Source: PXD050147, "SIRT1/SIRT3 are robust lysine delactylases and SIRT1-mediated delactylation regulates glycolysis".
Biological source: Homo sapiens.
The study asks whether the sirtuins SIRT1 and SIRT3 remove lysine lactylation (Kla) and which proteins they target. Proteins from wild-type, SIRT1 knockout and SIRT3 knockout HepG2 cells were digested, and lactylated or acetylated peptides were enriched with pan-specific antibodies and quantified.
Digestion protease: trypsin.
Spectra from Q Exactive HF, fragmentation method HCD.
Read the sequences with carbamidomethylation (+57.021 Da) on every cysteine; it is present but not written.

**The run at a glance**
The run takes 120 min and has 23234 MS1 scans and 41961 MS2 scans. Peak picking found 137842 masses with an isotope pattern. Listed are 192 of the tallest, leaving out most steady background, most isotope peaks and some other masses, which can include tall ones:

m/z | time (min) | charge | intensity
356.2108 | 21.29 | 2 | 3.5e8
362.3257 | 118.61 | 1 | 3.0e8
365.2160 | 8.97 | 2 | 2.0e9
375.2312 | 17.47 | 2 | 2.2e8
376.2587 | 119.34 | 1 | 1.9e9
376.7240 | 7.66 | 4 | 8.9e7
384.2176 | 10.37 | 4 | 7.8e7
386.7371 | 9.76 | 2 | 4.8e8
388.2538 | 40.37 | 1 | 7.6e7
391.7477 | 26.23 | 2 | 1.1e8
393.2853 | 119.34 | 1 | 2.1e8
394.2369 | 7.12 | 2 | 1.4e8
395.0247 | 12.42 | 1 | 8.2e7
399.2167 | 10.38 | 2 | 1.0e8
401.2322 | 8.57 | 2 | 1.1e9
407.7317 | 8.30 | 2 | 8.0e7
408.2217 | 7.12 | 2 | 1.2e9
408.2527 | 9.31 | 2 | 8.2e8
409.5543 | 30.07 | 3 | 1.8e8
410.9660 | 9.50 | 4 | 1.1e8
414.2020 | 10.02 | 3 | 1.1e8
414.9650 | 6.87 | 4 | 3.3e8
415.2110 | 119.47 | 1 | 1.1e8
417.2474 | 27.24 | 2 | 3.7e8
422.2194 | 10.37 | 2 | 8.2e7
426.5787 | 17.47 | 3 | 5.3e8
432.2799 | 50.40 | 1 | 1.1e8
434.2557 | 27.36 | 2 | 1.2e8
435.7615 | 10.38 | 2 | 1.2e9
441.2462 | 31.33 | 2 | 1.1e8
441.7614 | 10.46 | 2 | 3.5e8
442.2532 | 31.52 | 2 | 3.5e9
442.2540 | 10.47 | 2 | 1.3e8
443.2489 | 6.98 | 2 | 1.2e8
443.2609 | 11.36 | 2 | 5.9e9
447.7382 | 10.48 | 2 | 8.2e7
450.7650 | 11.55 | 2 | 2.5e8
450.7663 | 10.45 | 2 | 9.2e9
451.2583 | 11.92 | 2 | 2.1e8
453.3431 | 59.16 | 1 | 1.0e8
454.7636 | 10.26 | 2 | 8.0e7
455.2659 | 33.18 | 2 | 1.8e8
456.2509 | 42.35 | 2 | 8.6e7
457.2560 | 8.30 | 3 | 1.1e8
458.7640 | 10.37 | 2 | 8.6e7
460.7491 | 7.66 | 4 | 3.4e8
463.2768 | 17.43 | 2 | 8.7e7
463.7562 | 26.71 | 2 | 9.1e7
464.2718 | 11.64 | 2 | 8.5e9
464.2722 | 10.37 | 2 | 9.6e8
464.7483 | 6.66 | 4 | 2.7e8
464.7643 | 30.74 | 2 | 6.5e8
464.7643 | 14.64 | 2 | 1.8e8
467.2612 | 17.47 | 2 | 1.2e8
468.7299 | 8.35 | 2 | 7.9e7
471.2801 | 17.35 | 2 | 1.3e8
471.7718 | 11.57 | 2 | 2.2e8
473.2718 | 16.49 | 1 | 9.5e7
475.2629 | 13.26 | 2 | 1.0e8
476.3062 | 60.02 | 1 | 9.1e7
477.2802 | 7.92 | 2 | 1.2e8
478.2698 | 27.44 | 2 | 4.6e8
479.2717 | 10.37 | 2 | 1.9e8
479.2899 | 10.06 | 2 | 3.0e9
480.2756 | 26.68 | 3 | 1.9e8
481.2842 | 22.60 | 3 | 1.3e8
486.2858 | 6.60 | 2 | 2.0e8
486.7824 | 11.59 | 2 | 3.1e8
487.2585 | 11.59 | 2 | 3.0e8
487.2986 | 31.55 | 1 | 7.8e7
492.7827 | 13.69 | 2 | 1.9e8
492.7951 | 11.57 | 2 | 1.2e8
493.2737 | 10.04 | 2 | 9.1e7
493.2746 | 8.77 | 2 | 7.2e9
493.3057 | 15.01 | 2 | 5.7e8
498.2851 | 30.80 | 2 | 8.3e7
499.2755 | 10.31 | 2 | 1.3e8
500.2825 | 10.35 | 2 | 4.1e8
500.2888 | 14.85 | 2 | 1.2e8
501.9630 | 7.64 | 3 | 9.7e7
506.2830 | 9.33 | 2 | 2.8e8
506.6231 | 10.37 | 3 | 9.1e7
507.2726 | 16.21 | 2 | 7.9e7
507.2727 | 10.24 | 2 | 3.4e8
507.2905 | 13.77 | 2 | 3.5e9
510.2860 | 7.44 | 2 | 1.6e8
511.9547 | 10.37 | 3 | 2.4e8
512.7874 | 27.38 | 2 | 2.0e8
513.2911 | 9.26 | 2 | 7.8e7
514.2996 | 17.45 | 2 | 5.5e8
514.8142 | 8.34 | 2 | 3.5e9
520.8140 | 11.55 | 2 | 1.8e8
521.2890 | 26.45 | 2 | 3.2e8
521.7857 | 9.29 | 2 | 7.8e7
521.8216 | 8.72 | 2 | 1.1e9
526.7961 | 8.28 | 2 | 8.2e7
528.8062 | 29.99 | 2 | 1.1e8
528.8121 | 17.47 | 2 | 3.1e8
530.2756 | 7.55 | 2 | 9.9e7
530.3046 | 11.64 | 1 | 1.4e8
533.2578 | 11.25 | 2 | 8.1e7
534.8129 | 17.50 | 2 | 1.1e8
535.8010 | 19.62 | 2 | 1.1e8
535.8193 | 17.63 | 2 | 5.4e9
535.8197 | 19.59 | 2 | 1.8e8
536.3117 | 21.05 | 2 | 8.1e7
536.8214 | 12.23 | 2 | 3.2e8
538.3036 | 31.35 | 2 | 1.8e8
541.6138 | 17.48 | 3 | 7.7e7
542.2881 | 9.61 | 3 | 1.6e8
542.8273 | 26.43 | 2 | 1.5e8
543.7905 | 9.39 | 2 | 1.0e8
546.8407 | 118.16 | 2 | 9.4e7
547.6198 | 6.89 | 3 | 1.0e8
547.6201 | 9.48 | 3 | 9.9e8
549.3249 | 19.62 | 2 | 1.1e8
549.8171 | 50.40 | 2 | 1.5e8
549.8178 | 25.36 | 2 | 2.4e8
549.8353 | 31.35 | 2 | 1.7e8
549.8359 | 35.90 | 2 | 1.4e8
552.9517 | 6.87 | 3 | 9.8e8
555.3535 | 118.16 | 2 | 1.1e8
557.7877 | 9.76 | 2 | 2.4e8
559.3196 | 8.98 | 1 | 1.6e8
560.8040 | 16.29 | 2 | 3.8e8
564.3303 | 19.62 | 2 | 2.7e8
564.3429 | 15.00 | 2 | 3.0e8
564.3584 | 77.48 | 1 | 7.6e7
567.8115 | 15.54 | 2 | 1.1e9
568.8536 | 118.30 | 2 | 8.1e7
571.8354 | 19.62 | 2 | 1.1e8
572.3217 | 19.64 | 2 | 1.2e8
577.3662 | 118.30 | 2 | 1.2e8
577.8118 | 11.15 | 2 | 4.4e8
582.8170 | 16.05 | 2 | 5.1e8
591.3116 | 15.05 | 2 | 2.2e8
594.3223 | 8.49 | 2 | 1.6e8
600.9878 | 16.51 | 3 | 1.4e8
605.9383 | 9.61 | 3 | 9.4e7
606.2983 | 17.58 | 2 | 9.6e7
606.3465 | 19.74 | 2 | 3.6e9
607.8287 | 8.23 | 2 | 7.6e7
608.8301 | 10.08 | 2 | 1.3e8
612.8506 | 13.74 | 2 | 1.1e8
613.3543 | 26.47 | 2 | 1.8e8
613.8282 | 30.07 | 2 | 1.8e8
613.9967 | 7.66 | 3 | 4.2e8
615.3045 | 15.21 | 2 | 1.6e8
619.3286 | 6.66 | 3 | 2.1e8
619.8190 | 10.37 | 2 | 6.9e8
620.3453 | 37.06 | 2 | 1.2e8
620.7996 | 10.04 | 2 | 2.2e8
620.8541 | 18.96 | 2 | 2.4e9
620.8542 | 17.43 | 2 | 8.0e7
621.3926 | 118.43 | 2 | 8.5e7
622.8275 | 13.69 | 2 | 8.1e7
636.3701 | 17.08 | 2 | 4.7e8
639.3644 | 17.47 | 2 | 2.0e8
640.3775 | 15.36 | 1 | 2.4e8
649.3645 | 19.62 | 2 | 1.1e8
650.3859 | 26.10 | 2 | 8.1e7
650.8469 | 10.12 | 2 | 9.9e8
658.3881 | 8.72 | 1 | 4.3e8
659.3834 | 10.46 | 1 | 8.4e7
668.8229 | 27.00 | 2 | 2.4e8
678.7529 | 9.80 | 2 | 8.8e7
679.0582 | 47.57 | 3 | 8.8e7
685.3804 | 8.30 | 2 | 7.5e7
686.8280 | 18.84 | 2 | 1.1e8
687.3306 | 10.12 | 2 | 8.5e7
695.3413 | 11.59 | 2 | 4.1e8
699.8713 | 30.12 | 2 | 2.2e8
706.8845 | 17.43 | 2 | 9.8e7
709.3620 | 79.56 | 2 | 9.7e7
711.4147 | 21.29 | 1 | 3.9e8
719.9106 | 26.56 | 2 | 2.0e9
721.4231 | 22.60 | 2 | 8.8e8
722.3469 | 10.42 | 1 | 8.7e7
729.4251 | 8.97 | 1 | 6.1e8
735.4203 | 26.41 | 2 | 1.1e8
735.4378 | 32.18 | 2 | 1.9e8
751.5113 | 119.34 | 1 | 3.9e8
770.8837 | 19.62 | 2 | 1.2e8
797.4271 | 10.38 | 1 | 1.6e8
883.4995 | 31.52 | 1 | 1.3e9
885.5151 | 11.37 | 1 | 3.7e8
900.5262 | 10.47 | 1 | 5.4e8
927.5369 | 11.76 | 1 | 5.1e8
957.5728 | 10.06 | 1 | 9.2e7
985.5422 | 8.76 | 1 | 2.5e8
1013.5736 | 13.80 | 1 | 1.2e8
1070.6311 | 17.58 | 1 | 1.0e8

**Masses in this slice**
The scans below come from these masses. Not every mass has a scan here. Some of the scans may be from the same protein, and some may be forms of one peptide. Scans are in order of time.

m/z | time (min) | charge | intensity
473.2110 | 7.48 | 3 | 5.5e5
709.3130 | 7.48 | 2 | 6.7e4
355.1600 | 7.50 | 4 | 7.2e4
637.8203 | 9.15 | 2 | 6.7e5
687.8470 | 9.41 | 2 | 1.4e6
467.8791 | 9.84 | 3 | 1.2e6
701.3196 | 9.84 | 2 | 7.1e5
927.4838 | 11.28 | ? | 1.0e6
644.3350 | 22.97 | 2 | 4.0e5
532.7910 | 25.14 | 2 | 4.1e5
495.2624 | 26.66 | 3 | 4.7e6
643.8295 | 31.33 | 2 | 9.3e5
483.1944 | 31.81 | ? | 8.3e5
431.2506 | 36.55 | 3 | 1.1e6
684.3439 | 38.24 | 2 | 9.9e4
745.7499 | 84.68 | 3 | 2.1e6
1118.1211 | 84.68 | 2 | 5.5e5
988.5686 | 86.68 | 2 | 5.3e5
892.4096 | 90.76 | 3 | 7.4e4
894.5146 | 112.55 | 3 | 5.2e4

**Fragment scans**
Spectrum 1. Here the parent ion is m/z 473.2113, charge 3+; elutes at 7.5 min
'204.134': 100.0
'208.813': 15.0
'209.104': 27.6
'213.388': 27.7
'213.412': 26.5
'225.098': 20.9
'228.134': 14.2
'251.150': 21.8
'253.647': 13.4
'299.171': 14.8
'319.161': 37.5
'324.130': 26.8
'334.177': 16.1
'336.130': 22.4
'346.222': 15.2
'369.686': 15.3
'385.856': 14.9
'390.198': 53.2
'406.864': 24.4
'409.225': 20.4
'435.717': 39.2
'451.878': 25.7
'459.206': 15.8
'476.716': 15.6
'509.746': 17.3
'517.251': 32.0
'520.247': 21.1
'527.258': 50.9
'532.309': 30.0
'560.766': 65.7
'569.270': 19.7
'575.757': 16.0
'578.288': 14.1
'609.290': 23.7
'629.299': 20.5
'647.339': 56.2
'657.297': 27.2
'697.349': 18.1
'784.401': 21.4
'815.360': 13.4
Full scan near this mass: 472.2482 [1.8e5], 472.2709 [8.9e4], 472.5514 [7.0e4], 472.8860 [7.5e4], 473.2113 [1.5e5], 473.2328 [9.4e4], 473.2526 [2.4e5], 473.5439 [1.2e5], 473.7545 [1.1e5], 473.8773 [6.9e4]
ID: DM(+15.99)HSAYK(+42.01)HADGK
ID confidence: 0.99
Alternative assignments: none
Fragment annotation: 204.134 y2, 319.161 y3, 324.130 int HAD, 336.130 b3-CH4SO, 385.856 y10³⁺, 390.198 y4, 451.878 precursor-CH4SO³⁺, 527.258 y5, 569.270 y10-H2O²⁺

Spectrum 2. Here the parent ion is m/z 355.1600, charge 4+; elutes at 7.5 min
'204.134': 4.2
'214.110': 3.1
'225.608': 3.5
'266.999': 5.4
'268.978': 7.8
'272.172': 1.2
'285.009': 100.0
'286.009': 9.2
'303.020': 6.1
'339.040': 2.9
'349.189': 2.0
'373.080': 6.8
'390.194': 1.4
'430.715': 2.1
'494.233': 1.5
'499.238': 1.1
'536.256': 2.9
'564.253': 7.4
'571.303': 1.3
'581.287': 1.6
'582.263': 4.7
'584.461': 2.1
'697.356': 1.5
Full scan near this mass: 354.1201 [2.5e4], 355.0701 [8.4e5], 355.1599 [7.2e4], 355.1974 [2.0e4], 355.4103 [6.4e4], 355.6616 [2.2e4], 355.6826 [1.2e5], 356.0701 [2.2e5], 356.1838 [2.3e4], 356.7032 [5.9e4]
ID: DM(+15.99)HSAYK(+42.01)HADGK
ID confidence: 0.90
Alternative assignments: none
Fragment annotation: 204.134 y2, 349.189 y6²⁺, 390.194 y4, 430.715 y7²⁺, 697.356 y6

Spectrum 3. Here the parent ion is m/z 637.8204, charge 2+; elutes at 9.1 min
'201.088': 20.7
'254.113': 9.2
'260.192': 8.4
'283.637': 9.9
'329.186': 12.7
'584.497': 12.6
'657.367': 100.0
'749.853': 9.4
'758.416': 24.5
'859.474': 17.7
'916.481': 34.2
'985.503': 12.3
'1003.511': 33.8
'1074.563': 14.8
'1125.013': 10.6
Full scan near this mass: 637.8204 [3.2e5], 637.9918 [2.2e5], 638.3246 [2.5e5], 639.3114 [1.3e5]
ID: EAASGTTPQK(+42.01)SR
ID confidence: 0.99
Alternative assignments: none
Fragment annotation: 201.088 b2, 254.113 b3-H2O, 657.367 y5, 758.416 y6, 859.474 y7, 916.481 y8, 985.503 y9-H2O, 1003.511 y9, 1074.563 y10

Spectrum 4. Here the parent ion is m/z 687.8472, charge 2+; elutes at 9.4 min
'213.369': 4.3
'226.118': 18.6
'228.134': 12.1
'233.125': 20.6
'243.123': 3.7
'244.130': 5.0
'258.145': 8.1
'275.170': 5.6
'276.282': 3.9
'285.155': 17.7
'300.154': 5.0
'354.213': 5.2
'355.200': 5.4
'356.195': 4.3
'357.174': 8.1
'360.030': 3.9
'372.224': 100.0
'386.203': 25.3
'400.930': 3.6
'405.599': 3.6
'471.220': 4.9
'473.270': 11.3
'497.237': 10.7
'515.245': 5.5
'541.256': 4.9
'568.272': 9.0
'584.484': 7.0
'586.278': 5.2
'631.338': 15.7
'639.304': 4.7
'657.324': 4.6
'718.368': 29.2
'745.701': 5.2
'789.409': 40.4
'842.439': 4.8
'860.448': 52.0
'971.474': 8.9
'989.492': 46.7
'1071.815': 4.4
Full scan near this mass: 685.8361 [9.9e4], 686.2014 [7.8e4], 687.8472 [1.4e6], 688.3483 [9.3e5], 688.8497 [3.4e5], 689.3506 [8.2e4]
ID: TGGK(+42.01)EAASGTTPQK
ID confidence: 0.98
Alternative assignments: none
Fragment annotation: 226.118 int PQ, 228.134 int GK(+42.01), 258.145 y2-NH3, 275.170 y2, 285.155 int GGK(+42.01), 300.154 int K(+42.01)E, 354.213 y3-H2O, 355.200 y3-NH3, 357.174 int GK(+42.01)E, 372.224 y3, 386.203 b4, 473.270 y4, 497.237 b5-H2O, 515.245 b5, 568.272 b6-H2O, 586.278 b6, 631.338 y6, 639.304 b7-H2O, 657.324 b7, 718.368 y7, 789.409 y8, 842.439 y9-H2O, 860.448 y9, 971.474 y10-H2O, 989.492 y10

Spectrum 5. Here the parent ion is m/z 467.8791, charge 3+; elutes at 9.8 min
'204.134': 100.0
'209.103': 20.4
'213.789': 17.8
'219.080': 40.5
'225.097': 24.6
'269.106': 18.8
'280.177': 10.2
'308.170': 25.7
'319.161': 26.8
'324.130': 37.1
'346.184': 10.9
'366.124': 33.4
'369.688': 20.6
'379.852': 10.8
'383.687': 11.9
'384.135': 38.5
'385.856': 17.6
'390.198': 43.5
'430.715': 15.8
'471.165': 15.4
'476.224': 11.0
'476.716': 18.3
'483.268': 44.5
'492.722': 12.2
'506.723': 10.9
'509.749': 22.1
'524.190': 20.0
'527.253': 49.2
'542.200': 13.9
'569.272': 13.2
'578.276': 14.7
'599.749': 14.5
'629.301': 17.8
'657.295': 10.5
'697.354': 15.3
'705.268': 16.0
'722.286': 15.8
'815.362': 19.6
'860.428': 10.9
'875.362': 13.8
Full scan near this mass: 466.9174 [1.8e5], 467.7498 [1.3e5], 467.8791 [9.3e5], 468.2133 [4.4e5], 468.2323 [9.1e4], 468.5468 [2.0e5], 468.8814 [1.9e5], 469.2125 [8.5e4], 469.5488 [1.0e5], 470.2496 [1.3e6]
Relative to scan 2, this peptide measures about 16.00 Da lighter. Recurring here: that scan's y2, y4, y6 and y7²⁺.
ID: DMHSAYK(+42.01)HADGK
ID confidence: 0.99
Alternative assignments: none
Fragment annotation: 204.134 y2, 209.103 int HA, 219.080 a2, 225.097 int HS, 269.106 int MH, 280.177 int K(+42.01)H-CO, 308.170 int K(+42.01)H, 319.161 y3, 324.130 int HAD, 366.124 b3-H2O, 384.135 b3, 385.856 y10³⁺, 390.198 y4, 430.715 y7²⁺, 471.165 b4, 506.723 b8²⁺, 509.749 y9²⁺, 524.190 b5-H2O, 527.253 y5, 542.200 b5, 569.272 y10-H2O²⁺, 578.276 y10²⁺, 599.749 b10²⁺, 697.354 y6, 705.268 b6, 860.428 y7, 875.362 b7

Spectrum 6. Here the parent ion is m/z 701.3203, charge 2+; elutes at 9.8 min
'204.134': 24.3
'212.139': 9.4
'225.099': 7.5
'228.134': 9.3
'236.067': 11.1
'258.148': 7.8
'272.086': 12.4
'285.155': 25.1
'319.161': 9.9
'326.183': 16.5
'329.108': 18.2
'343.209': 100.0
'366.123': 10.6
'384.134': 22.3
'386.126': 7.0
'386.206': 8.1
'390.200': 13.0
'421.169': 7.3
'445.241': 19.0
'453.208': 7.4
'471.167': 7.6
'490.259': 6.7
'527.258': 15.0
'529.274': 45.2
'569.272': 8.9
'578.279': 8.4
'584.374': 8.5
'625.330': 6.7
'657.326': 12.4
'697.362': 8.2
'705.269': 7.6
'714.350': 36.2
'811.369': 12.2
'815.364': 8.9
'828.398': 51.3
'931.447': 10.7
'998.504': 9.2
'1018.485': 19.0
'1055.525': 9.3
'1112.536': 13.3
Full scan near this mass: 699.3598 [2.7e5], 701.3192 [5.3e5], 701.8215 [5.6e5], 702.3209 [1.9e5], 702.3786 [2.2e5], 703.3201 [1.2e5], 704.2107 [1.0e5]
The same neutral mass as scan 5, at another charge and at about the same time. Recurring here: scan 5's b4, b6, y2, y3, y4, y5, y6 and y10²⁺.
ID: DMHSAYK(+42.01)HADGK
ID confidence: 0.90
Alternative assignments: none
Fragment annotation: 204.134 y2, 319.161 y3, 366.123 b3-H2O, 384.134 b3, 390.200 y4, 471.167 b4, 527.258 y5, 569.272 y10-H2O²⁺, 578.279 y10²⁺, 697.362 y6, 705.269 b6, 1018.485 y9

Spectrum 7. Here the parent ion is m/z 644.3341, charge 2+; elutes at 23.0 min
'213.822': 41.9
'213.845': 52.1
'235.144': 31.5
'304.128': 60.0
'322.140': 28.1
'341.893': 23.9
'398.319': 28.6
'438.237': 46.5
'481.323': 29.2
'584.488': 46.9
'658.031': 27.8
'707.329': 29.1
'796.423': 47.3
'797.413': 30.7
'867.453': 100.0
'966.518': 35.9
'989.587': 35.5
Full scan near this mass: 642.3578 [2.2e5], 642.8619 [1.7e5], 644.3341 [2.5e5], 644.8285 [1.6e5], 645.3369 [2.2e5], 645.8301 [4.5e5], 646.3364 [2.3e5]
ID: ASYVASTK(+42.01)YQK
ID confidence: 0.90
Alternative assignments: none
Fragment annotation: 304.128 b3-H2O, 322.140 b3, 438.237 y3, 796.423 y6, 867.453 y7, 966.518 y8

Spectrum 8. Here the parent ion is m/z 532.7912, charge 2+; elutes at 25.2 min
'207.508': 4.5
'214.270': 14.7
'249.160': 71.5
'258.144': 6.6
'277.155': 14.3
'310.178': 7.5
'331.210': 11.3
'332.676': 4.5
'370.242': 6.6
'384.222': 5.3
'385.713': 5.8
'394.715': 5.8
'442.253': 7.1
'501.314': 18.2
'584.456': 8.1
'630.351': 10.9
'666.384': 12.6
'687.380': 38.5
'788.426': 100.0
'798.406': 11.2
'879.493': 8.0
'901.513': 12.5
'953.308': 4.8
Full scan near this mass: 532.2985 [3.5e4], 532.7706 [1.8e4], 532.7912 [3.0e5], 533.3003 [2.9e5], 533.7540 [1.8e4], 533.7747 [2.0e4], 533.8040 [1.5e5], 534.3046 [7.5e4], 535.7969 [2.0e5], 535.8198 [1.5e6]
ID: YLTGEK(+42.01)GVR
ID confidence: 0.99
Alternative assignments: none
Fragment annotation: 249.160 a2, 277.155 b2, 331.210 y3, 385.713 y7-H2O²⁺, 394.715 y7²⁺, 442.253 y8-H2O²⁺, 501.314 y4, 630.351 y5, 687.380 y6, 788.426 y7, 901.513 y8

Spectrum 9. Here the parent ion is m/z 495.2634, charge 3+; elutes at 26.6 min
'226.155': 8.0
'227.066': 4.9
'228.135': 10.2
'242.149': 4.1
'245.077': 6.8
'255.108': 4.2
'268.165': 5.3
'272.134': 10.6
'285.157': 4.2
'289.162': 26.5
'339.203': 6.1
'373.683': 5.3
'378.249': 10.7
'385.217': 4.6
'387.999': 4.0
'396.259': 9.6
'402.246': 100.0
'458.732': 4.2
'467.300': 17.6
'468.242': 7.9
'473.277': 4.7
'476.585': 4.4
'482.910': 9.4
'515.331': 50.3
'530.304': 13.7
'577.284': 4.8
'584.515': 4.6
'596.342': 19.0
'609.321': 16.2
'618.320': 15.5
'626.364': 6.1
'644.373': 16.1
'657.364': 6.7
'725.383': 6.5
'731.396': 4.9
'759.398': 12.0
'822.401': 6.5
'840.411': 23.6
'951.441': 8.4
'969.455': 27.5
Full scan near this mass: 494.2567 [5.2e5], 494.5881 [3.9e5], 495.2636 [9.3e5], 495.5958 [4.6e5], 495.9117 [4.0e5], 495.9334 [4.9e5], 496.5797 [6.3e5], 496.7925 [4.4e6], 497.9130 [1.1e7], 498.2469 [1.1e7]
ID: KPK(+42.01)AEEDEILNR
ID confidence: 0.65
Alternative assignments: K(+42.01)PKAEEDEILNR [0.35]
Fragment annotation under the best match: 226.155 b2, 227.066 int ED-H2O, 228.135 int LN, 242.149 int K(+42.01)A, 245.077 int ED, 268.165 int PK(+42.01), 272.134 y2-NH3, 289.162 y2, 339.203 int PK(+42.01)A, 378.249 b3-H2O, 385.217 y3-NH3, 396.259 b3, 402.246 y3, 467.300 b4, 515.331 y4, 596.342 b5, 626.364 y5-H2O, 644.373 y5, 725.383 b6, 759.398 y6, 822.401 b7-H2O, 840.411 b7, 951.441 b8-H2O, 969.455 b8

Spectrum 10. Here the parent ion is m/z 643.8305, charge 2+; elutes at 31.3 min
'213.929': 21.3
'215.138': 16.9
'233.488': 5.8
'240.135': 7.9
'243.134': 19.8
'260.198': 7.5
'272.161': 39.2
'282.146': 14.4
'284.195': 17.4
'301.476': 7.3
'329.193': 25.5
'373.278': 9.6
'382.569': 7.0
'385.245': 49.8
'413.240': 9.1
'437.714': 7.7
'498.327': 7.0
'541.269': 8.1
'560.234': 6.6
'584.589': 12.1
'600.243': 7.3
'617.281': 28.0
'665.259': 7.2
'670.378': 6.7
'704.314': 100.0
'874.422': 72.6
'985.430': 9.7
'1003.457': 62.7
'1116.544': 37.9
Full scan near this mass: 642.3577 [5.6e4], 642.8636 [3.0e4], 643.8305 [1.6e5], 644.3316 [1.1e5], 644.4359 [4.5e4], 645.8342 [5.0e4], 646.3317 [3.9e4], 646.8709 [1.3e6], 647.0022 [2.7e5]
ID: GIIEK(+42.01)SCQGPR
ID confidence: 0.99
Alternative assignments: none
Fragment annotation: 215.138 int IE-CO, 243.134 int IE, 284.195 b3, 329.193 y3, 385.245 a4, 413.240 b4, 437.714 y7²⁺, 617.281 y5, 670.378 b6, 704.314 y6, 874.422 y7, 1003.457 y8, 1116.544 y9

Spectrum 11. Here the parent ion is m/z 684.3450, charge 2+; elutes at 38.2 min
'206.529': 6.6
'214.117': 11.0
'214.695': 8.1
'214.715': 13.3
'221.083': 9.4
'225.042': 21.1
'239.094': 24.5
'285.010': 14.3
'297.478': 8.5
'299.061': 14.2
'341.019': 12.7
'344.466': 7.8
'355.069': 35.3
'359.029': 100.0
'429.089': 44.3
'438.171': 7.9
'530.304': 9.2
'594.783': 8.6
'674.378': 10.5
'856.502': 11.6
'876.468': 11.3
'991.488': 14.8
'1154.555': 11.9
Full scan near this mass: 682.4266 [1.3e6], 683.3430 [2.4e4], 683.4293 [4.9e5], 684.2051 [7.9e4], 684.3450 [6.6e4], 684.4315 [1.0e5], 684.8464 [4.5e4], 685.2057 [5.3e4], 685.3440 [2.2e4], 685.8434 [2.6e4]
ID: VNYDTTESK(+42.01)LR
ID confidence: 0.90
Alternative assignments: none
Fragment annotation: 214.117 b2, 674.378 y5, 876.468 y7, 991.488 y8, 1154.555 y9

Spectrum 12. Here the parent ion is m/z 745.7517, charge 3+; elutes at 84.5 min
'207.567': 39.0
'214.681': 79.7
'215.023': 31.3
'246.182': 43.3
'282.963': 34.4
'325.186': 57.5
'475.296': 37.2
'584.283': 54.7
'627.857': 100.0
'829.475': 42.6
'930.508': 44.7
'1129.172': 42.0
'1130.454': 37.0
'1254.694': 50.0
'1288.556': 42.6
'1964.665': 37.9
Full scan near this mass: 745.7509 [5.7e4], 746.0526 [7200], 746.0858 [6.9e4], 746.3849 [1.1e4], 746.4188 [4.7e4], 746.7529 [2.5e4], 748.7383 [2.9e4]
ID: GSLGQGTAPVLPGK(+42.01)TGPTVTQVK
ID confidence: 0.60
Alternative assignments: another sequence or form [0.40]
Fragment annotation: 246.182 y2, 325.186 int PGK(+42.01), 475.296 y4, 627.857 y12²⁺, 829.475 y8, 930.508 y9, 1254.694 y12

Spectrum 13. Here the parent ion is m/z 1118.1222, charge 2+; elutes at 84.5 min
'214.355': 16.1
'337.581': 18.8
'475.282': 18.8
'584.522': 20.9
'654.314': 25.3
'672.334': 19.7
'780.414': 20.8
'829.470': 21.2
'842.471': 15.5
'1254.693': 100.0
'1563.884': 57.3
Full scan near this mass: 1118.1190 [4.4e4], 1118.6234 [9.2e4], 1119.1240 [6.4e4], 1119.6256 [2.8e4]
ID: GSLGQGTAPVLPGK(+42.01)TGPTVTQVK
ID confidence: 0.60
Alternative assignments: another sequence or form [0.40]
Fragment annotation: 475.282 y4, 654.314 b8-H2O, 829.470 y8, 1254.693 y12, 1563.884 y15

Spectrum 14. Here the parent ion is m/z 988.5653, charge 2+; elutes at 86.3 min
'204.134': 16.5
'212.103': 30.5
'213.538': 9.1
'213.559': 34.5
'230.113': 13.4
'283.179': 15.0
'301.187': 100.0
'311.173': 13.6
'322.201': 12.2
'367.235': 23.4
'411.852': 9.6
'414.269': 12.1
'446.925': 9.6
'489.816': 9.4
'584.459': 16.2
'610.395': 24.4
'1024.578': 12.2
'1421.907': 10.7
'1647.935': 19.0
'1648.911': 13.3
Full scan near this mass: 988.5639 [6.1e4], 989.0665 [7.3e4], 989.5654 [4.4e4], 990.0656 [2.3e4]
ID: AASVPVK(+42.01)GSLGQGTAPVLPGK
ID confidence: 0.90
Alternative assignments: none
Fragment annotation: 204.134 y2, 212.103 b3-H2O, 230.113 b3, 283.179 y3-H2O, 301.187 y3, 311.173 b4-H2O, 367.235 int PVK(+42.01), 414.269 y4, 610.395 y6, 1024.578 y11, 1647.935 y17

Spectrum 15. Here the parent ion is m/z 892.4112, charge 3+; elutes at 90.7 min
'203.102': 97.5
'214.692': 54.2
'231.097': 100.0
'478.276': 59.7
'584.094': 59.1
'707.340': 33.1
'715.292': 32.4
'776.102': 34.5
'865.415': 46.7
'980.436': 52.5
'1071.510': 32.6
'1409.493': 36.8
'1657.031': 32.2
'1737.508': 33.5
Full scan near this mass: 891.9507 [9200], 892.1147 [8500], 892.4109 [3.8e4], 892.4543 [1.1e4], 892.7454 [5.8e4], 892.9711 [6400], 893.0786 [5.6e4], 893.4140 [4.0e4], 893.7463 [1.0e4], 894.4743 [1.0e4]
ID: TEMDWVLK(+42.01)HSGPNSADSANDGFVR
ID confidence: 0.60
Alternative assignments: another sequence or form [0.40]
Fragment annotation: 203.102 a2, 231.097 b2, 478.276 y4, 707.340 y6, 865.415 y8, 980.436 y9

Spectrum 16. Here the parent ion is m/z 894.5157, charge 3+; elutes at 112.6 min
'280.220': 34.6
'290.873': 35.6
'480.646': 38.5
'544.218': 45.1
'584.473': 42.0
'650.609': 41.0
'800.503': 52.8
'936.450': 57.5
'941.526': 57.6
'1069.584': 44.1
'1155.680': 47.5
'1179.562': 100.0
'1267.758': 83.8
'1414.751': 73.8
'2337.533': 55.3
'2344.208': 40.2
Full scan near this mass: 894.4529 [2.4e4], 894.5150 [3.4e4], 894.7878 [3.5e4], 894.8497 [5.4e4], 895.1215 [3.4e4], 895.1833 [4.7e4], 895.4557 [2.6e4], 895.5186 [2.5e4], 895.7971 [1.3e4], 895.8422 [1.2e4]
ID: KPPPVPALPSK(+42.01)LPTFGAPEQLVDLK
ID confidence: 0.60
Alternative assignments: another sequence or form [0.40]
Fragment annotation: 800.503 b8, 941.526 y8, 1069.584 y10, 1414.751 y13

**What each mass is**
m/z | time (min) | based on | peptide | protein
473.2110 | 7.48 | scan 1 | DM(+15.99)HSAYK(+42.01)HADGK | SNRNP70
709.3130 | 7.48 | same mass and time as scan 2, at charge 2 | DM(+15.99)HSAYK(+42.01)HADGK | SNRNP70
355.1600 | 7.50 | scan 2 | DM(+15.99)HSAYK(+42.01)HADGK | SNRNP70
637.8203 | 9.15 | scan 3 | EAASGTTPQK(+42.01)SR | TCOF1
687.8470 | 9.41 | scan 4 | TGGK(+42.01)EAASGTTPQK | TCOF1
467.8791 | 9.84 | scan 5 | DMHSAYK(+42.01)HADGK | SNRNP70
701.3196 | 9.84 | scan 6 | DMHSAYK(+42.01)HADGK | SNRNP70
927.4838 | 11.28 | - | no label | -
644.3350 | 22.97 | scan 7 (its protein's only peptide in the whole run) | ASYVASTK(+42.01)YQK | CTNNA1 (or a close relative) (rests on one peptide)
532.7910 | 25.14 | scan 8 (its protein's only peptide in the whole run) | YLTGEK(+42.01)GVR | EGLN1 (rests on one peptide)
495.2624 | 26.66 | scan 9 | KPK(+42.01)AEEDEILNR (site uncertain) | CANX
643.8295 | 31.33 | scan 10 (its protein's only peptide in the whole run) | GIIEK(+42.01)SCQGPR | AGPS (rests on one peptide)
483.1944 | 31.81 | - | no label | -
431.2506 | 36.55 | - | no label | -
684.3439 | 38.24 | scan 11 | VNYDTTESK(+42.01)LR | SNRNP70
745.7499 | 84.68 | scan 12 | GSLGQGTAPVLPGK(+42.01)TGPTVTQVK (uncertain) | TCOF1, if the peptide is right
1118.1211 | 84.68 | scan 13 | GSLGQGTAPVLPGK(+42.01)TGPTVTQVK (uncertain) | TCOF1, if the peptide is right
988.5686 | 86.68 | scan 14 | AASVPVK(+42.01)GSLGQGTAPVLPGK | TCOF1
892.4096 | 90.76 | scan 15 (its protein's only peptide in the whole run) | TEMDWVLK(+42.01)HSGPNSADSANDGFVR (uncertain) | HNRNPF, if the peptide is right (rests on one peptide)
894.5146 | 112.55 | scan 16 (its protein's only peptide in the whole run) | KPPPVPALPSK(+42.01)LPTFGAPEQLVDLK (uncertain) | TRIM25, if the peptide is right (rests on one peptide)

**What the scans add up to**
- Scans 1, 2, 5, 6 and 11: 2 peptides of U1 small nuclear ribonucleoprotein 70 kDa (SNRNP70, P08621). These scans cover residues 110-120 and 156-167 of its 437 residues.
- Scans 3, 4 and 14: 3 peptides of Treacle protein (TCOF1, Q13428). These scans cover residues 726-746 and 1260-1275 of its 1488 residues. Scans 12 and 13 may belong here too.